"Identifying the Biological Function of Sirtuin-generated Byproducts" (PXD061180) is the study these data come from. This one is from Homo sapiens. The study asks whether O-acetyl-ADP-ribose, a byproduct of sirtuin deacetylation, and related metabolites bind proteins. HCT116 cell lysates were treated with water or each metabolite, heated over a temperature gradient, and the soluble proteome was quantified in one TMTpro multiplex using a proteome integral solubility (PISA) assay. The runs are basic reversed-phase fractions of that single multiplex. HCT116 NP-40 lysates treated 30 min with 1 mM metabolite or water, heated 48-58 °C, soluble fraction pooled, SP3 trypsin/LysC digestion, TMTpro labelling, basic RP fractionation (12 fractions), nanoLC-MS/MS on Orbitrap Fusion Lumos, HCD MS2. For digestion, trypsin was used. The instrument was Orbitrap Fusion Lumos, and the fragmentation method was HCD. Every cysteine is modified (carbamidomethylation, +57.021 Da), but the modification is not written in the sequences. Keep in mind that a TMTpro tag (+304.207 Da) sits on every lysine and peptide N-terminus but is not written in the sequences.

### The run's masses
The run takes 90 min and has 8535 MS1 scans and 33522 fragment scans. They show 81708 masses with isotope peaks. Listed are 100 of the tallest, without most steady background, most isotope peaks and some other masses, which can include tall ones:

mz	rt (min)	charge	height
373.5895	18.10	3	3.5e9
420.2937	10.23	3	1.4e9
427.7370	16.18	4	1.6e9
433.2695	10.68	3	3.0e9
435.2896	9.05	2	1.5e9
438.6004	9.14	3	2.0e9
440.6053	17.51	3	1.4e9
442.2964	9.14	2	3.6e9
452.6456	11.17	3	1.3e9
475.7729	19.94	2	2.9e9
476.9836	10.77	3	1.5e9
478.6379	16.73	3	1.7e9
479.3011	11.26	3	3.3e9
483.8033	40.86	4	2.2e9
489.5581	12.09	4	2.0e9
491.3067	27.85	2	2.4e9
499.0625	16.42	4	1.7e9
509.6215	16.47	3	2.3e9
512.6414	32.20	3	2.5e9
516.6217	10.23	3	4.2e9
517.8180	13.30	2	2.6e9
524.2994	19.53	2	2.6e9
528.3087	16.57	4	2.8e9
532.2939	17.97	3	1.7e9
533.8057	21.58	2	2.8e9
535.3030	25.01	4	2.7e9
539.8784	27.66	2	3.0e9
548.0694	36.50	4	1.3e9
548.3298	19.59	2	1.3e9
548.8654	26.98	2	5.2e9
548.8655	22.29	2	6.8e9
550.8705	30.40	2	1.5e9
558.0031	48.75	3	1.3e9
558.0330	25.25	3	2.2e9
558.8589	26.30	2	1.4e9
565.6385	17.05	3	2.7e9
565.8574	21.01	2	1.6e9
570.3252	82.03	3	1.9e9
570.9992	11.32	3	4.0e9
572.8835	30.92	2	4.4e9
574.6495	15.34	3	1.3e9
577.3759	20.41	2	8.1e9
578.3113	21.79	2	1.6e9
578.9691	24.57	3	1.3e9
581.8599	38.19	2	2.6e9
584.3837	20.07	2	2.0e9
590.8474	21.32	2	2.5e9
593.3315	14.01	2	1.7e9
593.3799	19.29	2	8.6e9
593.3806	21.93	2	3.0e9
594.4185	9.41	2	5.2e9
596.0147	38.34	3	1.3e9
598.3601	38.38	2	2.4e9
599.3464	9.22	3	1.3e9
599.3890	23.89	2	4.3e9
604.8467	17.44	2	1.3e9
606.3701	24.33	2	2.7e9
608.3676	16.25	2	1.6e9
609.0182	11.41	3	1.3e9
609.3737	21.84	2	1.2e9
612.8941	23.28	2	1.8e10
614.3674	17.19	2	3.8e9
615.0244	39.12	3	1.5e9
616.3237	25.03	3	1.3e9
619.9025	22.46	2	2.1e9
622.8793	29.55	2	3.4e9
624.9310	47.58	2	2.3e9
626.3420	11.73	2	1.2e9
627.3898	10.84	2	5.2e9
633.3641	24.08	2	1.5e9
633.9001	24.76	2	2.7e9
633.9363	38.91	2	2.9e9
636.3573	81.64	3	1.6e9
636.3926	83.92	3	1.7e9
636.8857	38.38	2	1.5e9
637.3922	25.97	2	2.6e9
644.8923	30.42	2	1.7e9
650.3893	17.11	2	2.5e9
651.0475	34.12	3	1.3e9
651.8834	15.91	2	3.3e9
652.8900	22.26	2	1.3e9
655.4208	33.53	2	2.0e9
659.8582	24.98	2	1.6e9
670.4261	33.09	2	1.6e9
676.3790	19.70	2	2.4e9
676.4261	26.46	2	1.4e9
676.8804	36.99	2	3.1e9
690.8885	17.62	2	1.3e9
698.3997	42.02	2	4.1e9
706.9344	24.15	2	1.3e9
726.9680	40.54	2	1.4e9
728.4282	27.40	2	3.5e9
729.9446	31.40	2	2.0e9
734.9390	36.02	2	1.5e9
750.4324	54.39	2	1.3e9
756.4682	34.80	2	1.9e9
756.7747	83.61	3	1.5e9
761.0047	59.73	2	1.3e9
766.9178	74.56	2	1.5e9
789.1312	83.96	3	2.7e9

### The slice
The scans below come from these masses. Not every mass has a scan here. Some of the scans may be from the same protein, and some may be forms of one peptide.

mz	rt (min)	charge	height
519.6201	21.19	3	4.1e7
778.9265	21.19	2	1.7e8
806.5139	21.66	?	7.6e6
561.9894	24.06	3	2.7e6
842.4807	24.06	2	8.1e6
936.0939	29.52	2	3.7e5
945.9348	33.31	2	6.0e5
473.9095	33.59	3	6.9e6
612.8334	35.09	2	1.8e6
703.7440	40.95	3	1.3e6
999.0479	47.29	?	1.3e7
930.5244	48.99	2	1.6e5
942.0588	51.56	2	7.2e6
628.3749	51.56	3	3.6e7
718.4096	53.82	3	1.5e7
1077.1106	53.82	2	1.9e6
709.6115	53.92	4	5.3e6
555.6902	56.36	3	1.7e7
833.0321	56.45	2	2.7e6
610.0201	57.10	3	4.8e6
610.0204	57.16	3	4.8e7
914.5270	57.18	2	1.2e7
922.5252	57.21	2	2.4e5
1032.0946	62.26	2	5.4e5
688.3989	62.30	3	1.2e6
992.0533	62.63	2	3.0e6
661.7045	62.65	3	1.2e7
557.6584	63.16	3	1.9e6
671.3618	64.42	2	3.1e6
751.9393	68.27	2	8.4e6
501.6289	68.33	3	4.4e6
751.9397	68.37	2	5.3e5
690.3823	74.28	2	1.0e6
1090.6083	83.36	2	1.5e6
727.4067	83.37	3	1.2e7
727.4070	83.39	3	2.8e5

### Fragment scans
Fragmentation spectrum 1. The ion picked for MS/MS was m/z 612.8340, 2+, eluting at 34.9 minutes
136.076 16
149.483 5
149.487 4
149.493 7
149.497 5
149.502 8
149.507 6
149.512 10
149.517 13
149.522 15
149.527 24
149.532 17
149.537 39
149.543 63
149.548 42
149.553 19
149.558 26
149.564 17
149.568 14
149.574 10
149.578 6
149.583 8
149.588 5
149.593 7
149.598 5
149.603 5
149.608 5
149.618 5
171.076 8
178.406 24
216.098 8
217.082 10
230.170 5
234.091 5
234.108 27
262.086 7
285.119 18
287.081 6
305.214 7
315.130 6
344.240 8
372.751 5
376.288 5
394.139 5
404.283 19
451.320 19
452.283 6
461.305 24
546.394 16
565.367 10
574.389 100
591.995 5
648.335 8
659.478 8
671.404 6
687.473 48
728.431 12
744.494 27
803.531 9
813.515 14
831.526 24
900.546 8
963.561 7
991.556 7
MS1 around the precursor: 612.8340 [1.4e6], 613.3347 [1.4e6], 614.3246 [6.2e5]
Best match: VGLIGSCTN
How sure: very strong
Fragment ions: 216.098 (y2-H2O) | 217.082 (y2-NH3) | 234.108 (y2) | 305.214 (intact tag) | 376.288 (a1) | 394.139 (y3) | 404.283 (b1) | 461.305 (b2) | 546.394 (a3) | 574.389 (b3) | 659.478 (a4) | 687.473 (b4) | 744.494 (b5) | 803.531 (a6) | 813.515 (b6-H2O) | 831.526 (b6) | 963.561 (a7) | 991.556 (b7)

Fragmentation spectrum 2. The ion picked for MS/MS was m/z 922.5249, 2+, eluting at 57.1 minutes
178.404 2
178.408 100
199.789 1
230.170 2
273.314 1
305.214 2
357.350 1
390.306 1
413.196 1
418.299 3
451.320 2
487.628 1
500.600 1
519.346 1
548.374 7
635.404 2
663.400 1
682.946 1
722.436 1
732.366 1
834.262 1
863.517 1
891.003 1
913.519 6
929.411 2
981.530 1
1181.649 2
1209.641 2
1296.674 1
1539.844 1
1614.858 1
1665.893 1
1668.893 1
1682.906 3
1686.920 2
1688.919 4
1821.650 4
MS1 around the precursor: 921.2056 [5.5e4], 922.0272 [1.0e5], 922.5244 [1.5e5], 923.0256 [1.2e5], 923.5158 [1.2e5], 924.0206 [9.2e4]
Best match: LTGSLSGW[Oxidation]SSPK
How sure: moderate
Fragment ions: 305.214 (intact tag) | 390.306 (a1) | 418.299 (b1) | 451.320 (y1) | 519.346 (b2) | 548.374 (y2) | 635.404 (y3) | 663.400 (b4) | 722.436 (y4) | 863.517 (b6) | 913.519 (precursor-H2O(2+)) | 981.530 (y6) | 1181.649 (y8) | 1209.641 (b9) | 1296.674 (b10)

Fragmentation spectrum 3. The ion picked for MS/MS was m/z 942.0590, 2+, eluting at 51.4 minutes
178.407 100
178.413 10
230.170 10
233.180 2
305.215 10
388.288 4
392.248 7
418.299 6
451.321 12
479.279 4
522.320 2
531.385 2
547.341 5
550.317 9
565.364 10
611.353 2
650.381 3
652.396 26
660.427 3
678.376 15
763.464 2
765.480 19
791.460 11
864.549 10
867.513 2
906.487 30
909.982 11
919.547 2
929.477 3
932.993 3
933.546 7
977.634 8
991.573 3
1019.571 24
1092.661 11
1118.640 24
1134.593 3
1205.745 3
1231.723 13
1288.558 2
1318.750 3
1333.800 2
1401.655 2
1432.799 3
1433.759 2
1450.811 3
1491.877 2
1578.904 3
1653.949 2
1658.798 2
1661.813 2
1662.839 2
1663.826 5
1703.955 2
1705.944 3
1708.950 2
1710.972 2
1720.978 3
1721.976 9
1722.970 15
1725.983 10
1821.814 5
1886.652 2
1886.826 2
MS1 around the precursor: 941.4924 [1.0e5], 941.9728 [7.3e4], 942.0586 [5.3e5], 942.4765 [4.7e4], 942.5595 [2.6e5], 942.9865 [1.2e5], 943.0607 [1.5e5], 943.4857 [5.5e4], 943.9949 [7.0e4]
Best match: SSAQIDIVISNK
How sure: very strong
Fragment ions: 305.215 (intact tag) | 392.248 (b1) | 451.321 (y1) | 479.279 (b2) | 522.320 (a3) | 550.317 (b3) | 565.364 (y2) | 650.381 (a4) | 652.396 (y3) | 678.376 (b4) | 763.464 (a5) | 765.480 (y4) | 791.460 (b5) | 864.549 (y5) | 906.487 (b6) | 933.546 (precursor-NH3(2+)) | 977.634 (y6) | 991.573 (a7) | 1019.571 (b7) | 1092.661 (y7) | 1118.640 (b8) | 1205.745 (y8) | 1231.723 (b9) | 1318.750 (b10) | 1333.800 (y9) | 1432.799 (b11) | 1491.877 (y11)

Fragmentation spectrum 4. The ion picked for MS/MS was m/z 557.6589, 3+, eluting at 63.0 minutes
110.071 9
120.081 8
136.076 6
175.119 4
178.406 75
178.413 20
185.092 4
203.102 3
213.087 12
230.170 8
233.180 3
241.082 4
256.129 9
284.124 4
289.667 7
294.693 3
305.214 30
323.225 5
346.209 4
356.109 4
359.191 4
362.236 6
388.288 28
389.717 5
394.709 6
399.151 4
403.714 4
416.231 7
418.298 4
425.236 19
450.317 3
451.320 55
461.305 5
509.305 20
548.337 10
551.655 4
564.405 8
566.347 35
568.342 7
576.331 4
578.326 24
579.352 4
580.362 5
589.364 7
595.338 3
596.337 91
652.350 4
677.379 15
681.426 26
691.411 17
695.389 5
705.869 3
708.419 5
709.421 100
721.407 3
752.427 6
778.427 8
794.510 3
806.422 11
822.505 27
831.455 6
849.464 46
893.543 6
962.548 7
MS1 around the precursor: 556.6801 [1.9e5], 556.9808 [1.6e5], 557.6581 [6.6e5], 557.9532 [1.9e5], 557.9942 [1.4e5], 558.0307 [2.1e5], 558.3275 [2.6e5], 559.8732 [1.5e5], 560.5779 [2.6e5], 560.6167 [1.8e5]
Best match: GFSLLAT[Dehydrated]EDK
How sure: strong
Other contenders: GFSLLATE[Dehydrated]DK, very weak
Fragment ions, taking the likeliest candidate: 120.081 (F immonium) | 185.092 (T[Dehydrated]E-CO internal) | 213.087 (T[Dehydrated]E internal) | 284.124 (AT[Dehydrated]E internal) | 305.214 (intact tag) | 362.236 (b1) | 389.717 (y4(2+)) | 399.151 (AT[Dehydrated]ED internal) | 416.231 (y5-H2O(2+)) | 425.236 (y5(2+)) | 451.320 (y1) | 509.305 (b2) | 548.337 (y2-H2O) | 551.655 (precursor-H2O(3+)) | 566.347 (y2) | 568.342 (a3) | 578.326 (b3-H2O) | 596.337 (b3) | 677.379 (y3-H2O) | 681.426 (a4) | 691.411 (b4-H2O) | 695.389 (y3) | 709.421 (b4) | 778.427 (y4) | 794.510 (a5) | 822.505 (b5) | 831.455 (y5-H2O) | 849.464 (y5) | 893.543 (b6) | 962.548 (y6)

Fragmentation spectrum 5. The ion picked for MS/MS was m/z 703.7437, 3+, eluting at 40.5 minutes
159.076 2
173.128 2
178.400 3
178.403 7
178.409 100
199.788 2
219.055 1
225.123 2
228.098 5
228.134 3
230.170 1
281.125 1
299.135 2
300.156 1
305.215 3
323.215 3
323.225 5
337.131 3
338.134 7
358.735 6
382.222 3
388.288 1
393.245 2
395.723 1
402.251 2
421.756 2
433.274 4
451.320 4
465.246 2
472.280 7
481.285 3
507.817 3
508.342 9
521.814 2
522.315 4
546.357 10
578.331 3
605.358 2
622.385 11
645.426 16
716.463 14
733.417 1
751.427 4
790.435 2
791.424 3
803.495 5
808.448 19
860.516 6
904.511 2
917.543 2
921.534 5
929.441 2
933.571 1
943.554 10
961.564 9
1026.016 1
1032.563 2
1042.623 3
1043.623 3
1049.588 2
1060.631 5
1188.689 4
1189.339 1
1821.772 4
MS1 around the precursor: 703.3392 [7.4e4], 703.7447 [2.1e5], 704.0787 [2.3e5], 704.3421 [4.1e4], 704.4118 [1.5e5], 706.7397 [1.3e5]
Best match: QLVASGTVQLGENGK
How sure: very strong
Fragment ions: 159.076 (AS internal) | 228.134 (VQ internal) | 300.156 (LGE internal) | 305.215 (intact tag) | 395.723 (y5-H2O(2+)) | 433.274 (b1) | 451.320 (y1) | 508.342 (y2) | 546.357 (b2) | 605.358 (y3-NH3) | 622.385 (y3) | 645.426 (b3) | 716.463 (b4) | 733.417 (y4-H2O) | 751.427 (y4) | 790.435 (y5-H2O) | 791.424 (y5-NH3) | 803.495 (b5) | 808.448 (y5) | 860.516 (b6) | 904.511 (y6-NH3) | 921.534 (y6) | 933.571 (a7) | 943.554 (b7-H2O) | 961.564 (b7) | 1032.563 (y7-NH3) | 1042.623 (b8-H2O) | 1043.623 (b8-H2O iso1) | 1049.588 (y7) | 1060.631 (b8) | 1188.689 (b9)

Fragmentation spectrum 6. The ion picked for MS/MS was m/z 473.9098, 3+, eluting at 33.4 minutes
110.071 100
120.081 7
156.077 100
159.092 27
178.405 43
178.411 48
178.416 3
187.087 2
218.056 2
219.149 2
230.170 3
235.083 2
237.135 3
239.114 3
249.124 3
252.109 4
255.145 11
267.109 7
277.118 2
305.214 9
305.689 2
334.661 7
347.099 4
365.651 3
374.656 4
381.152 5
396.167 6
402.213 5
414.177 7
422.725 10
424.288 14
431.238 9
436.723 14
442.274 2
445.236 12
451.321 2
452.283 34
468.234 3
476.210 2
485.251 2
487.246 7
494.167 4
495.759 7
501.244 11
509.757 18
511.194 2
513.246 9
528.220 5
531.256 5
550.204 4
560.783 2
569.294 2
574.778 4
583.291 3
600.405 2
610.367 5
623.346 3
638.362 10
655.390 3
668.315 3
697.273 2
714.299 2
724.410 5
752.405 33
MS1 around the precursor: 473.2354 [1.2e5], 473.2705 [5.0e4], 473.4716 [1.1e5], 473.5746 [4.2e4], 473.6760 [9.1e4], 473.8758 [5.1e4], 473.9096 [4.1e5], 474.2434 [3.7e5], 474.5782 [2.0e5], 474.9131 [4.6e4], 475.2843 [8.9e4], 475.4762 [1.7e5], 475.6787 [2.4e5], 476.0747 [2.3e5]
Best match: FWNHEFVH
How sure: very strong
Fragment ions: 110.071 (H immonium) | 120.081 (F immonium) | 156.077 (y1) | 159.092 (W immonium) | 237.135 (y2-H2O) | 239.114 (HE-CO internal) | 249.124 (EF-CO internal) | 252.109 (NH internal) | 255.145 (y2) | 267.109 (HE internal) | 277.118 (EF internal) | 305.214 (intact tag) | 334.661 (y5(2+)) | 381.152 (NHE internal) | 396.167 (HEF-H2O internal) | 402.213 (y3) | 414.177 (HEF internal) | 424.288 (a1) | 436.723 (b4-NH3(2+)) | 445.236 (b4(2+)) | 452.283 (b1) | 468.234 (precursor-NH3(3+)) | 476.210 (y7-NH3(2+)) | 501.244 (b5-NH3(2+)) | 509.757 (b5(2+)) | 513.246 (y4-H2O) | 528.220 (NHEF internal) | 531.256 (y4) | 574.778 (b6-NH3(2+)) | 583.291 (b6(2+)) | 610.367 (a2) | 638.362 (b2) | 668.315 (y5) | 724.410 (a3) | 752.405 (b3)

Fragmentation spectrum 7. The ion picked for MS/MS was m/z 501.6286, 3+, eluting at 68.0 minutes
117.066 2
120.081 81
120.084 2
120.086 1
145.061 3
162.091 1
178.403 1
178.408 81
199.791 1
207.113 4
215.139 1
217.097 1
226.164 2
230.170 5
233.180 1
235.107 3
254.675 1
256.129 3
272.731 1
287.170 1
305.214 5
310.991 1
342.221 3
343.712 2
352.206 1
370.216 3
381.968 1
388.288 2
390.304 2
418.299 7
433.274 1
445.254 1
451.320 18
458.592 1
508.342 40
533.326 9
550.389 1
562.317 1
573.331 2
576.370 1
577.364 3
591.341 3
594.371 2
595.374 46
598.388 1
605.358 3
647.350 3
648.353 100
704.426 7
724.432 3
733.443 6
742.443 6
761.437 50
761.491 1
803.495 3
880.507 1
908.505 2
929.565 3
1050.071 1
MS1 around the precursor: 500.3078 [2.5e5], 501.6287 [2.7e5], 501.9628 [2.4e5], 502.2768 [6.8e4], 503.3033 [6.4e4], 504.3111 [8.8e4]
Best match: IDDLFSGK
How sure: very strong
Fragment ions: 117.066 (SG-CO internal) | 120.081 (F immonium) | 145.061 (SG internal) | 207.113 (FS-CO internal) | 217.097 (FS-H2O internal) | 226.164 (y1(2+)) | 235.107 (FS internal) | 254.675 (y2(2+)) | 305.214 (intact tag) | 390.304 (a1) | 418.299 (b1) | 451.320 (y1) | 508.342 (y2) | 533.326 (b2) | 577.364 (y3-H2O) | 595.374 (y3) | 648.353 (b3) | 724.432 (y4-H2O) | 733.443 (a4) | 742.443 (y4) | 761.437 (b4) | 880.507 (a5) | 908.505 (b5)

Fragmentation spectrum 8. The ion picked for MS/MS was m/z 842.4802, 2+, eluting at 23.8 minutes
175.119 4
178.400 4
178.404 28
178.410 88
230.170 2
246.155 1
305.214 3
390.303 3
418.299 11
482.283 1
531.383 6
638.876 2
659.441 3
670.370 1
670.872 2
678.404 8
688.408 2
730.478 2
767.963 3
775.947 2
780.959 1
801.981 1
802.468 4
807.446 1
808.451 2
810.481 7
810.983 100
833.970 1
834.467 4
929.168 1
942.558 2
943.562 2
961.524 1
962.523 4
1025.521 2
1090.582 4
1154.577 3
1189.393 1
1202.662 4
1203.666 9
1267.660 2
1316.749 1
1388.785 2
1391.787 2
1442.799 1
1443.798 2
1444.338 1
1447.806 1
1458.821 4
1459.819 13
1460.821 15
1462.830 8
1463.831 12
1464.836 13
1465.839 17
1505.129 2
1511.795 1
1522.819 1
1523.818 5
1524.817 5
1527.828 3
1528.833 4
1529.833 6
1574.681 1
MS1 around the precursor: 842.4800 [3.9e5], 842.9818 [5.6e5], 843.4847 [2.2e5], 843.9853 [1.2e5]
Best match: LLQAM[Oxidation]EPVHVAR
How sure: strong
Fragment ions: 175.119 (y1) | 246.155 (y2) | 305.214 (intact tag) | 390.303 (a1) | 418.299 (b1) | 482.283 (y4) | 531.383 (b2) | 659.441 (b3) | 670.370 (b9(2+)) | 670.872 (b9(2+) iso1) | 678.404 (y6) | 730.478 (b4) | 807.446 (y7) | 810.481 (precursor-CH4SO(2+)) | 833.970 (precursor-NH3(2+)) | 942.558 (b6-CH4SO) | 943.562 (b6-CH4SO iso1) | 961.524 (y9-CH4SO) | 1025.521 (y9) | 1202.662 (y11-CH4SO)

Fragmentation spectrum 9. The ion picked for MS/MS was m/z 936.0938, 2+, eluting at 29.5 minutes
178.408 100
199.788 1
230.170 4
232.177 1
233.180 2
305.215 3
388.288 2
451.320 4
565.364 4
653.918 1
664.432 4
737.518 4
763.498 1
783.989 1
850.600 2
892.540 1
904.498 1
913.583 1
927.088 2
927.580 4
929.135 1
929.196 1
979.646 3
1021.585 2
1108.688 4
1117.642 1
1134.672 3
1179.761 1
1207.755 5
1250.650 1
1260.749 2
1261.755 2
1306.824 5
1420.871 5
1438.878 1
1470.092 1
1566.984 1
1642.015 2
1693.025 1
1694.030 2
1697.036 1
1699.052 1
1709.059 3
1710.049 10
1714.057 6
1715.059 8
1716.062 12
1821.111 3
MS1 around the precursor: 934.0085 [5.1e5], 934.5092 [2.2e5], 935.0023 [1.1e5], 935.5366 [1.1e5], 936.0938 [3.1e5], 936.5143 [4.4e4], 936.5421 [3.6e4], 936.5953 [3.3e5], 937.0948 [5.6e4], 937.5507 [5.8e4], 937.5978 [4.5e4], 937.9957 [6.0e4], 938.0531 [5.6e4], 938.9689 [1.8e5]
Best match: KLEEVVNK
How sure: very strong
Fragment ions: 305.215 (intact tag) | 451.320 (y1) | 565.364 (y2) | 653.918 (b6(2+)) | 664.432 (y3) | 737.518 (b1) | 763.498 (y4) | 850.600 (b2) | 892.540 (y5) | 927.088 (precursor-H2O(2+)) | 927.580 (precursor-NH3(2+)) | 979.646 (b3) | 1021.585 (y6) | 1108.688 (b4) | 1117.642 (y7-NH3) | 1134.672 (y7) | 1179.761 (a5) | 1207.755 (b5) | 1306.824 (b6) | 1420.871 (b7)

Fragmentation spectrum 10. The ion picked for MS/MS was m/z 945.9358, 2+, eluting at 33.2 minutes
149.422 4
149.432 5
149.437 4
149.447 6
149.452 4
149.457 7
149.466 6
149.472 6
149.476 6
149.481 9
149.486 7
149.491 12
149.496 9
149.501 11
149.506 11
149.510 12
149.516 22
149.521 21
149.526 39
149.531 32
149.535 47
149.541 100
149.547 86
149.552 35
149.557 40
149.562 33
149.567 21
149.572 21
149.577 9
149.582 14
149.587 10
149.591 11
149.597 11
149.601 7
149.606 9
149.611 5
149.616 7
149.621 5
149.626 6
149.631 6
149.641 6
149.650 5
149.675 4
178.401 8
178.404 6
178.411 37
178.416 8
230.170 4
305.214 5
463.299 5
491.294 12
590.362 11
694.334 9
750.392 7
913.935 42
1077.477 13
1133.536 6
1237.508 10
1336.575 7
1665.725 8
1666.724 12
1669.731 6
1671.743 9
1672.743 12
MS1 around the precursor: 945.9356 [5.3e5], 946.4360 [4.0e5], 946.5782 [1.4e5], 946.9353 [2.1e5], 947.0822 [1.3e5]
Best match: WVCPGGGDICM[Oxidation]YR
How sure: very weak
Fragment ions: 305.214 (intact tag) | 463.299 (a1) | 491.294 (b1) | 590.362 (b2) | 694.334 (y5-CH4SO) | 750.392 (b3) | 913.935 (precursor-CH4SO(2+)) | 1077.477 (y10-CH4SO) | 1133.536 (b8) | 1237.508 (y11-CH4SO) | 1336.575 (y12-CH4SO)

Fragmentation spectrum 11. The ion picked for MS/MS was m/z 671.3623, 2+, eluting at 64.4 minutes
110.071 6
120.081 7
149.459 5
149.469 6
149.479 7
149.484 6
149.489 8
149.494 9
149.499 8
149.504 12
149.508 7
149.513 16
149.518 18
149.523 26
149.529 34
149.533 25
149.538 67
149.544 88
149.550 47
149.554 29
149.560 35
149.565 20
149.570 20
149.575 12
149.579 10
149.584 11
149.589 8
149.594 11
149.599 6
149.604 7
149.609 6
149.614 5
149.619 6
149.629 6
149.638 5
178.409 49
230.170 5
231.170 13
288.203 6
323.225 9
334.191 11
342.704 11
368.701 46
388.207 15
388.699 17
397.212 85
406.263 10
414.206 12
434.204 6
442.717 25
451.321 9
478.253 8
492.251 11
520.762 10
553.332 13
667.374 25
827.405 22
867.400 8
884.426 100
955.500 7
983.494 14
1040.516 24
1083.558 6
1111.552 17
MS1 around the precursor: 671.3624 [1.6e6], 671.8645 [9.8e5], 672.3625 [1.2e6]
Best match: TFNCGVGAVL
How sure: very strong
Fragment ions: 120.081 (F immonium) | 231.170 (y2) | 406.263 (b1) | 553.332 (b2) | 667.374 (b3) | 827.405 (b4) | 867.400 (b5-NH3) | 884.426 (b5) | 955.500 (a6) | 983.494 (b6) | 1040.516 (b7) | 1083.558 (a8) | 1111.552 (b8)

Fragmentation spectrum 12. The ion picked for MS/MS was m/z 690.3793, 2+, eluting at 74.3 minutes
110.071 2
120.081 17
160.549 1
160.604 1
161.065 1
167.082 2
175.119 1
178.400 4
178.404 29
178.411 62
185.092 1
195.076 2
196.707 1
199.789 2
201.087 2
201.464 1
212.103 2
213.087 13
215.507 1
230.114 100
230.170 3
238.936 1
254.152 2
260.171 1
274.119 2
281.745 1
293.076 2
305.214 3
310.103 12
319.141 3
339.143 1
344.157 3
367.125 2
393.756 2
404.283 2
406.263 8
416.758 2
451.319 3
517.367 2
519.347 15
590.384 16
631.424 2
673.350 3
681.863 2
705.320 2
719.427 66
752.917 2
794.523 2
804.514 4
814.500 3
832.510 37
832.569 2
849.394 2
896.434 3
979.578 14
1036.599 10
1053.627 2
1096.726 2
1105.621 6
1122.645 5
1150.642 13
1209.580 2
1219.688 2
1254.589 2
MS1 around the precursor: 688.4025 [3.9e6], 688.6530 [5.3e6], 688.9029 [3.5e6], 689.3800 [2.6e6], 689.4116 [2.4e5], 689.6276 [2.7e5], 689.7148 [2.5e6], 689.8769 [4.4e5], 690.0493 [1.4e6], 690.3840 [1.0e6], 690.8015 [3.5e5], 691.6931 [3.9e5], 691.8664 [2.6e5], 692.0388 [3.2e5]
Best match: TIAEIFGNPN
How sure: very strong
Fragment ions: 120.081 (F immonium) | 201.087 (AE internal) | 212.103 (y2-H2O) | 213.087 (y2-NH3) | 230.114 (y2) | 305.214 (intact tag) | 319.141 (FGN internal) | 344.157 (y3) | 406.263 (b1) | 519.347 (b2) | 590.384 (b3) | 681.863 (precursor-NH3(2+)) | 719.427 (b4) | 804.514 (a5) | 814.500 (b5-H2O) | 832.510 (b5) | 979.578 (b6) | 1036.599 (b7) | 1122.645 (a8) | 1150.642 (b8)

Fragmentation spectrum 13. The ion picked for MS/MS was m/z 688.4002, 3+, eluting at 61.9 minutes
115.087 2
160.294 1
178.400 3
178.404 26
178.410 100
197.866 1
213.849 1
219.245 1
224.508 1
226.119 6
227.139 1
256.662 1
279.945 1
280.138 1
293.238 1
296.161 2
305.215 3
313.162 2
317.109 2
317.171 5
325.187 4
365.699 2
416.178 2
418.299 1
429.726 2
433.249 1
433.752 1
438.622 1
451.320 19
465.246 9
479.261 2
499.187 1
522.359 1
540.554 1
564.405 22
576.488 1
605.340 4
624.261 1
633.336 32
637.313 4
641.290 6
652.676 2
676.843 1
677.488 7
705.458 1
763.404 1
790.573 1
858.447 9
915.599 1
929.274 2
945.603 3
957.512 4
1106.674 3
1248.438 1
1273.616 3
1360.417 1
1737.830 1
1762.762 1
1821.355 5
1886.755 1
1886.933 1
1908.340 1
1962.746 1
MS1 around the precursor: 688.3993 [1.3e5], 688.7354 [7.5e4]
Best match: CPAPQVSNDLLLK
How sure: very strong
Fragment ions: 305.215 (intact tag) | 317.109 (SND internal) | 325.187 (PQV internal) | 416.178 (VSND internal) | 451.320 (y1) | 465.246 (b1) | 564.405 (y2) | 605.340 (a3) | 633.336 (b3) | 641.290 (PQVSND internal) | 677.488 (y3) | 790.573 (y4) | 858.447 (b5) | 957.512 (b6) | 1106.674 (y7) | 1273.616 (b9)

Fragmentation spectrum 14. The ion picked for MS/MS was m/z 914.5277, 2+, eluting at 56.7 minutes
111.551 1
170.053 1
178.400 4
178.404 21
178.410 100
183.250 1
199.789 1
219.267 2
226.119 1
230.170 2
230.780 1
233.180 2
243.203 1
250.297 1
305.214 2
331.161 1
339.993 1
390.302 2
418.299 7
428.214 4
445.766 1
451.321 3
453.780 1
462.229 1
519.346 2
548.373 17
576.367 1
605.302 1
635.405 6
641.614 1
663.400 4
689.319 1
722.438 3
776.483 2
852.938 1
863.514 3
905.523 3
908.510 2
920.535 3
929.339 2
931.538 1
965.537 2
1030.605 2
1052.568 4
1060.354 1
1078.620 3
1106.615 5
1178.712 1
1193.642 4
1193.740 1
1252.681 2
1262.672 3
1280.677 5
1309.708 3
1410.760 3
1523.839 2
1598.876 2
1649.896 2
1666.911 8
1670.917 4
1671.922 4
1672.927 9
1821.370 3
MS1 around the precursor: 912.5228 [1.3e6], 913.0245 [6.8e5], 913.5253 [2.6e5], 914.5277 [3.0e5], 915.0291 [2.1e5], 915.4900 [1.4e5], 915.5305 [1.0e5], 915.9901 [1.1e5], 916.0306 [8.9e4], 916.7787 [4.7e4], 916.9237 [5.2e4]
Best match: LTGSLSGWSSPK
How sure: very strong
Fragment ions: 305.214 (intact tag) | 390.302 (a1) | 418.299 (b1) | 451.321 (y1) | 519.346 (b2) | 548.373 (y2) | 576.367 (b3) | 635.405 (y3) | 663.400 (b4) | 722.438 (y4) | 776.483 (b5) | 863.514 (b6) | 905.523 (precursor-H2O(2+)) | 908.510 (y5) | 920.535 (b7) | 965.537 (y6) | 1052.568 (y7) | 1078.620 (a8) | 1106.615 (b8) | 1193.642 (b9) | 1252.681 (y9) | 1262.672 (b10-H2O) | 1280.677 (b10) | 1309.708 (y10) | 1410.760 (y11)

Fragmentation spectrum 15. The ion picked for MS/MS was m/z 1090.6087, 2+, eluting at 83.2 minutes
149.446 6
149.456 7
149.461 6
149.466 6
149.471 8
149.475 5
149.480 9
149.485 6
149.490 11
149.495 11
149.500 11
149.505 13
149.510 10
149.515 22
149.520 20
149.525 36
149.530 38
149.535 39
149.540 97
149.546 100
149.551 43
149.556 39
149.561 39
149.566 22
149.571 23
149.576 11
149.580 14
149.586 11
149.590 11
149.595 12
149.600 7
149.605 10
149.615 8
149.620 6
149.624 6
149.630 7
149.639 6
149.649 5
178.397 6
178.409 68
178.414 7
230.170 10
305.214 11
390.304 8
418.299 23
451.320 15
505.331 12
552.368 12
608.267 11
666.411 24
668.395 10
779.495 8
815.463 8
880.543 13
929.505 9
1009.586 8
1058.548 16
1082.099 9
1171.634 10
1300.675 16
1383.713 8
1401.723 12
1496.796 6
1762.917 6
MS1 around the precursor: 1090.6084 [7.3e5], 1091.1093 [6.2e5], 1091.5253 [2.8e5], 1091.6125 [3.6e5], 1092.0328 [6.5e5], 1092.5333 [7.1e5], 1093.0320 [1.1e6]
Best match: LSYFNELETINTK
How sure: very strong
Fragment ions: 305.214 (intact tag) | 390.304 (a1) | 418.299 (b1) | 451.320 (y1) | 505.331 (b2) | 552.368 (y2) | 666.411 (y3) | 668.395 (b3) | 779.495 (y4) | 815.463 (b4) | 880.543 (y5) | 929.505 (b5) | 1009.586 (y6) | 1058.548 (b6) | 1082.099 (precursor-NH3(2+)) | 1171.634 (b7) | 1300.675 (b8) | 1383.713 (b9-H2O) | 1401.723 (b9) | 1496.796 (b10-H2O) | 1762.917 (y12)

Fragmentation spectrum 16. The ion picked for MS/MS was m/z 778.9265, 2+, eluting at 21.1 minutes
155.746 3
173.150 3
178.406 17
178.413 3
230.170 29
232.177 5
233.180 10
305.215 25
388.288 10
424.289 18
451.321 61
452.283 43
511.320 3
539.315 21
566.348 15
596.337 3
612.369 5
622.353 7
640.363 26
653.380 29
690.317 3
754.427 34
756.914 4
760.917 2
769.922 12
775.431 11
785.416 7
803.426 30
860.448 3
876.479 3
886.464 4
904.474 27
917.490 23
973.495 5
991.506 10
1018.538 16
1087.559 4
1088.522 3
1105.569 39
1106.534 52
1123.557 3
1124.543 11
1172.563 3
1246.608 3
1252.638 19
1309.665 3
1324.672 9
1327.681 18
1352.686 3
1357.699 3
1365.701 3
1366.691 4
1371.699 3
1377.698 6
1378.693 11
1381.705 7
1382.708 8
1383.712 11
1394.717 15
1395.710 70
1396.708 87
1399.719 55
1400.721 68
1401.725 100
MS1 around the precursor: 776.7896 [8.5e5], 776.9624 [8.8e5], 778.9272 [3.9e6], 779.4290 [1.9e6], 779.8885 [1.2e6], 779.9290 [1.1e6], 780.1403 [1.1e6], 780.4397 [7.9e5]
Best match: FSTYTSDK
How sure: very strong
Fragment ions: 305.215 (intact tag) | 424.289 (a1) | 451.321 (y1) | 452.283 (b1) | 511.320 (a2) | 539.315 (b2) | 566.348 (y2) | 612.369 (a3) | 622.353 (b3-H2O) | 640.363 (b3) | 653.380 (y3) | 754.427 (y4) | 769.922 (precursor-H2O(2+)) | 775.431 (a4) | 785.416 (b4-H2O) | 803.426 (b4) | 876.479 (a5) | 886.464 (b5-H2O) | 904.474 (b5) | 917.490 (y5) | 973.495 (b6-H2O) | 991.506 (b6) | 1018.538 (y6) | 1087.559 (y7-H2O) | 1088.522 (b7-H2O) | 1105.569 (y7) | 1106.534 (b7)

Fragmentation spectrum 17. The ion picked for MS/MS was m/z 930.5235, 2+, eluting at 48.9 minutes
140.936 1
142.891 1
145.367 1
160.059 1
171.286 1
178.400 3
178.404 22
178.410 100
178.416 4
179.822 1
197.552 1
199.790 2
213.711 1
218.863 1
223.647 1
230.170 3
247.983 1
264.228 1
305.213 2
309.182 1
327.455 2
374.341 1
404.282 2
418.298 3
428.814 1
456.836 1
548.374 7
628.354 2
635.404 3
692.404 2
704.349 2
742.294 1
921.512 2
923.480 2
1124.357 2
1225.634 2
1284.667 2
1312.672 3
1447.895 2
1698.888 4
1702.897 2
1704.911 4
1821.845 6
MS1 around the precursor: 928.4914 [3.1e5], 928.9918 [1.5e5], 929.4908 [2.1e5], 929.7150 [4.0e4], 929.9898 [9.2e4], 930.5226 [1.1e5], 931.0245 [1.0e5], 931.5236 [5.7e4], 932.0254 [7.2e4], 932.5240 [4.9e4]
Best match: LTGSLSGW[Dioxidation]SSPK
How sure: weak
Fragment ions: 305.213 (intact tag) | 418.298 (b1) | 548.374 (y2) | 635.404 (y3) | 921.512 (precursor-H2O(2+)) | 923.480 (y5-NH3) | 1225.634 (b9) | 1284.667 (y9) | 1312.672 (b10)

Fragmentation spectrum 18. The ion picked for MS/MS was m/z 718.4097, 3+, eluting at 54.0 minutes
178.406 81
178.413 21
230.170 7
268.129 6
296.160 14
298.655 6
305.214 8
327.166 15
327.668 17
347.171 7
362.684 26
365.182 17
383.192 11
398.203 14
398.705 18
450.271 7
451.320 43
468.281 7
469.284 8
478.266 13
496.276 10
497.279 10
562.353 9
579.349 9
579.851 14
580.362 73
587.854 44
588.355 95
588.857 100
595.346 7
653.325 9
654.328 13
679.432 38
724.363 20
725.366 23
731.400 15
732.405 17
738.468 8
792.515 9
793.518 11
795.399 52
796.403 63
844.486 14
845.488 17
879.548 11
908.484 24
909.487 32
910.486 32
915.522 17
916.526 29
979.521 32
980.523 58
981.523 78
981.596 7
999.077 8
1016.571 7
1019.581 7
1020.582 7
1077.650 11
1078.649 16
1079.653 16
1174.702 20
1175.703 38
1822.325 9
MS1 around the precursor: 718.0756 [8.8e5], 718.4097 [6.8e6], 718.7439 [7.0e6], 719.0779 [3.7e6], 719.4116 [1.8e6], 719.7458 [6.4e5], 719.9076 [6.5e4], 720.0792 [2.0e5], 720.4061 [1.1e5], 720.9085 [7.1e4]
Best match: SM[Oxidation]GGAAIAPPTSLVEK
How sure: very strong
Fragment ions: 296.160 (PPT internal) | 305.214 (intact tag) | 383.192 (PPTS internal) | 451.320 (y1) | 496.276 (PPTSL internal) | 562.353 (y2-H2O) | 580.362 (y2) | 587.854 (y8(2+)) | 595.346 (PPTSLV internal) | 653.325 (b4) | 679.432 (y3) | 724.363 (b5) | 731.400 (b6-CH4SO) | 792.515 (y4) | 795.399 (b6) | 844.486 (b7-CH4SO) | 879.548 (y5) | 908.484 (b7) | 915.522 (b8-CH4SO) | 979.521 (b8) | 1077.650 (y7) | 1174.702 (y8)

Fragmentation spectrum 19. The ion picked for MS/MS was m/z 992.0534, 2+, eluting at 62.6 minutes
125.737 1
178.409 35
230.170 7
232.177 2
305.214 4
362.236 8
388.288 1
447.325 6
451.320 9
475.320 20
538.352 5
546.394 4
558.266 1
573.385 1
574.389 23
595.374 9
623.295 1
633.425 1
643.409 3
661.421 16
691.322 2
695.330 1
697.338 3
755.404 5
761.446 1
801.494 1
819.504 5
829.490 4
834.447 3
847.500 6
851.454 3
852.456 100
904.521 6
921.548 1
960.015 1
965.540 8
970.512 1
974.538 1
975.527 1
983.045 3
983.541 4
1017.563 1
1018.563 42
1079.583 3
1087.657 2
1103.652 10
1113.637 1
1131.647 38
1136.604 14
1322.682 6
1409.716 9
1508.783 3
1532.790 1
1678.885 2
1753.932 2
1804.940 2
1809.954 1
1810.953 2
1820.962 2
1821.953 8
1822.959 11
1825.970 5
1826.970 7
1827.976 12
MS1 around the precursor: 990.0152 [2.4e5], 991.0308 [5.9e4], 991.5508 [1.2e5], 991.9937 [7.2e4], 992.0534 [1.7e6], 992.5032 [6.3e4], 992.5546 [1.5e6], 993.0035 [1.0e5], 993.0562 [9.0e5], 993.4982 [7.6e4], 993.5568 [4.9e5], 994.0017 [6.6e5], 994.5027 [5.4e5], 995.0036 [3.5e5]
Best match: GLVSWGNIPCGSK
How sure: very strong
Fragment ions: 305.214 (intact tag) | 362.236 (b1) | 447.325 (a2) | 451.320 (y1) | 475.320 (b2) | 538.352 (y2) | 546.394 (a3) | 574.389 (b3) | 595.374 (y3) | 633.425 (a4) | 643.409 (b4-H2O) | 661.421 (b4) | 755.404 (y4) | 819.504 (a5) | 829.490 (b5-H2O) | 834.447 (y5-H2O) | 847.500 (b5) | 852.456 (y5) | 904.521 (b6) | 965.540 (y6) | 983.045 (precursor-H2O(2+)) | 983.541 (precursor-NH3(2+)) | 1018.563 (b7) | 1079.583 (y7) | 1103.652 (a8) | 1113.637 (b8-H2O) | 1131.647 (b8) | 1136.604 (y8) | 1322.682 (y9) | 1409.716 (y10) | 1508.783 (y11) | 1532.790 (b12)

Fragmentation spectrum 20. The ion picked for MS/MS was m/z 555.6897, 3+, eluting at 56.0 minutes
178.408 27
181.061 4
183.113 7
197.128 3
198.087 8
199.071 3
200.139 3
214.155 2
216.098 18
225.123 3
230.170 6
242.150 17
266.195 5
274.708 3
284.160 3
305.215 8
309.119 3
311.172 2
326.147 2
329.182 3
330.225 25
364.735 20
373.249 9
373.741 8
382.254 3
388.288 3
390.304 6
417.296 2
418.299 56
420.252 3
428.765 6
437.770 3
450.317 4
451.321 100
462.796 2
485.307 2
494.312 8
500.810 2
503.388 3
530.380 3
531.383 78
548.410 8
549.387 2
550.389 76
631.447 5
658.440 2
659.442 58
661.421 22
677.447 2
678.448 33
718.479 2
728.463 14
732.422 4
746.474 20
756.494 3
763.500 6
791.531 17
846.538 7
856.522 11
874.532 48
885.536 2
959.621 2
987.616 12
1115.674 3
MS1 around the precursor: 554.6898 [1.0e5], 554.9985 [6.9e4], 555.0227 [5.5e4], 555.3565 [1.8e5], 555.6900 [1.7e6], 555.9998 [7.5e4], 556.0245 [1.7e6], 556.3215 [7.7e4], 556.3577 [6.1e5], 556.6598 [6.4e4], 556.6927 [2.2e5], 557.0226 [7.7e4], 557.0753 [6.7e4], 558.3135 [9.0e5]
Best match: LLQSQLQVK
How sure: very strong
Fragment ions: 198.087 (QS-H2O internal) | 214.155 (LQ-CO internal) | 216.098 (QS internal) | 242.150 (LQ internal) | 305.215 (intact tag) | 311.172 (LQS-H2O internal) | 329.182 (LQS internal) | 390.304 (a1) | 418.299 (b1) | 451.321 (y1) | 503.388 (a2) | 531.383 (b2) | 550.389 (y2) | 631.447 (a3) | 659.442 (b3) | 661.421 (y3-NH3) | 678.448 (y3) | 718.479 (a4) | 728.463 (b4-H2O) | 746.474 (b4) | 791.531 (y4) | 846.538 (a5) | 856.522 (b5-H2O) | 874.532 (b5) | 959.621 (a6) | 987.616 (b6) | 1115.674 (b7)

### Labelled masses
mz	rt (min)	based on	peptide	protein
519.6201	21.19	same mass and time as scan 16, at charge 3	FSTYTSDK	ZC3H15
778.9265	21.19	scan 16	FSTYTSDK	ZC3H15
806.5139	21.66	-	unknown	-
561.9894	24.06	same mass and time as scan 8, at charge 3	LLQAM[Oxidation]EPVHVAR	PSMD5
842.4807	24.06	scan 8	LLQAM[Oxidation]EPVHVAR	PSMD5
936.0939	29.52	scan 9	KLEEVVNK	ZC3H15
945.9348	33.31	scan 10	WVCPGGGDICM[Oxidation]YR (only a guess)	ZC3H15, if the peptide is right
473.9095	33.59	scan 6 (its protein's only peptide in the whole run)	FWNHEFVH	CNOT1 (rests on one peptide)
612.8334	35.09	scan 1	VGLIGSCTN	ACO2
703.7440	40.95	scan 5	QLVASGTVQLGENGK	GART
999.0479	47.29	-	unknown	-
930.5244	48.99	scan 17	LTGSLSGW[Dioxidation]SSPK (only a guess)	ACO2, if the peptide is right
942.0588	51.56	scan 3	SSAQIDIVISNK	GART
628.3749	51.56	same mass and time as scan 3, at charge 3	SSAQIDIVISNK	GART
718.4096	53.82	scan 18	SM[Oxidation]GGAAIAPPTSLVEK	RBM17
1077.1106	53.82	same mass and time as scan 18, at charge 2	SM[Oxidation]GGAAIAPPTSLVEK	RBM17
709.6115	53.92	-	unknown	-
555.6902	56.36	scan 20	LLQSQLQVK	RBM17
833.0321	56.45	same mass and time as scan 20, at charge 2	LLQSQLQVK	RBM17
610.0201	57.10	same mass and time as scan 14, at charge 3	LTGSLSGWSSPK	ACO2
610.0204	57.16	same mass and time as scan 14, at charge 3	LTGSLSGWSSPK	ACO2
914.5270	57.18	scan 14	LTGSLSGWSSPK	ACO2
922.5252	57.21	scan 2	LTGSLSGW[Oxidation]SSPK (uncertain)	ACO2, if the peptide is right
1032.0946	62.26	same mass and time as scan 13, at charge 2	CPAPQVSNDLLLK	GART
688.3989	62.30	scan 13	CPAPQVSNDLLLK	GART
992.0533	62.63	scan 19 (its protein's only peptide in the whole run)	GLVSWGNIPCGSK	KLK6 (rests on one peptide)
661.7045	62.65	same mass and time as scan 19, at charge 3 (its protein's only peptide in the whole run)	GLVSWGNIPCGSK	KLK6 (rests on one peptide)
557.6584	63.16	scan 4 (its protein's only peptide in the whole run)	GFSLLAT[Dehydrated]EDK (site uncertain)	PARP1 (rests on one peptide)
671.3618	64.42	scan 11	TFNCGVGAVL	GART
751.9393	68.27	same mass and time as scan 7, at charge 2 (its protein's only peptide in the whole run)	IDDLFSGK	CD81 (rests on one peptide)
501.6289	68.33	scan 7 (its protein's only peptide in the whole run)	IDDLFSGK	CD81 (rests on one peptide)
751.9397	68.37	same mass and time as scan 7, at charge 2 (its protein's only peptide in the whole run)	IDDLFSGK	CD81 (rests on one peptide)
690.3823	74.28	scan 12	TIAEIFGNPN	PSMD5
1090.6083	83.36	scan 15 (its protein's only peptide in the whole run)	LSYFNELETINTK	COG3 (rests on one peptide)
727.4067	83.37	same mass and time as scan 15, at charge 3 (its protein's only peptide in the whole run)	LSYFNELETINTK	COG3 (rests on one peptide)
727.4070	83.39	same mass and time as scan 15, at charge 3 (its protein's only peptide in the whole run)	LSYFNELETINTK	COG3 (rests on one peptide)

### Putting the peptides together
- Scans 1 and 14: 2 peptides of Aconitate hydratase, mitochondrial (ACO2, Q99798). These scans cover residues 234-245 and 379-387 of its 780 residues. Scans 2 and 17 may belong here too.
- Scans 3, 5, 11 and 13: 4 peptides of Trifunctional purine biosynthetic protein adenosine-3 (GART, P22102). These scans cover residues 237-249, 730-739, 833-844 and 989-1003 of its 1010 residues.
- Scans 8 and 12: 2 peptides of 26S proteasome non-ATPase regulatory subunit 5 (PSMD5, Q16401). These scans cover residues 71-82 and 468-477 of its 504 residues.
- Scans 9 and 16: 2 peptides of Zinc finger CCCH domain-containing protein 15 (ZC3H15, Q8WU90). These scans cover residues 157-164 and 355-362 of its 426 residues. Scan 10 may belong here too.
- Scans 18 and 20: 2 peptides of Splicing factor 45 (RBM17, Q96I25). These scans cover residues 25-33 and 169-184 of its 401 residues.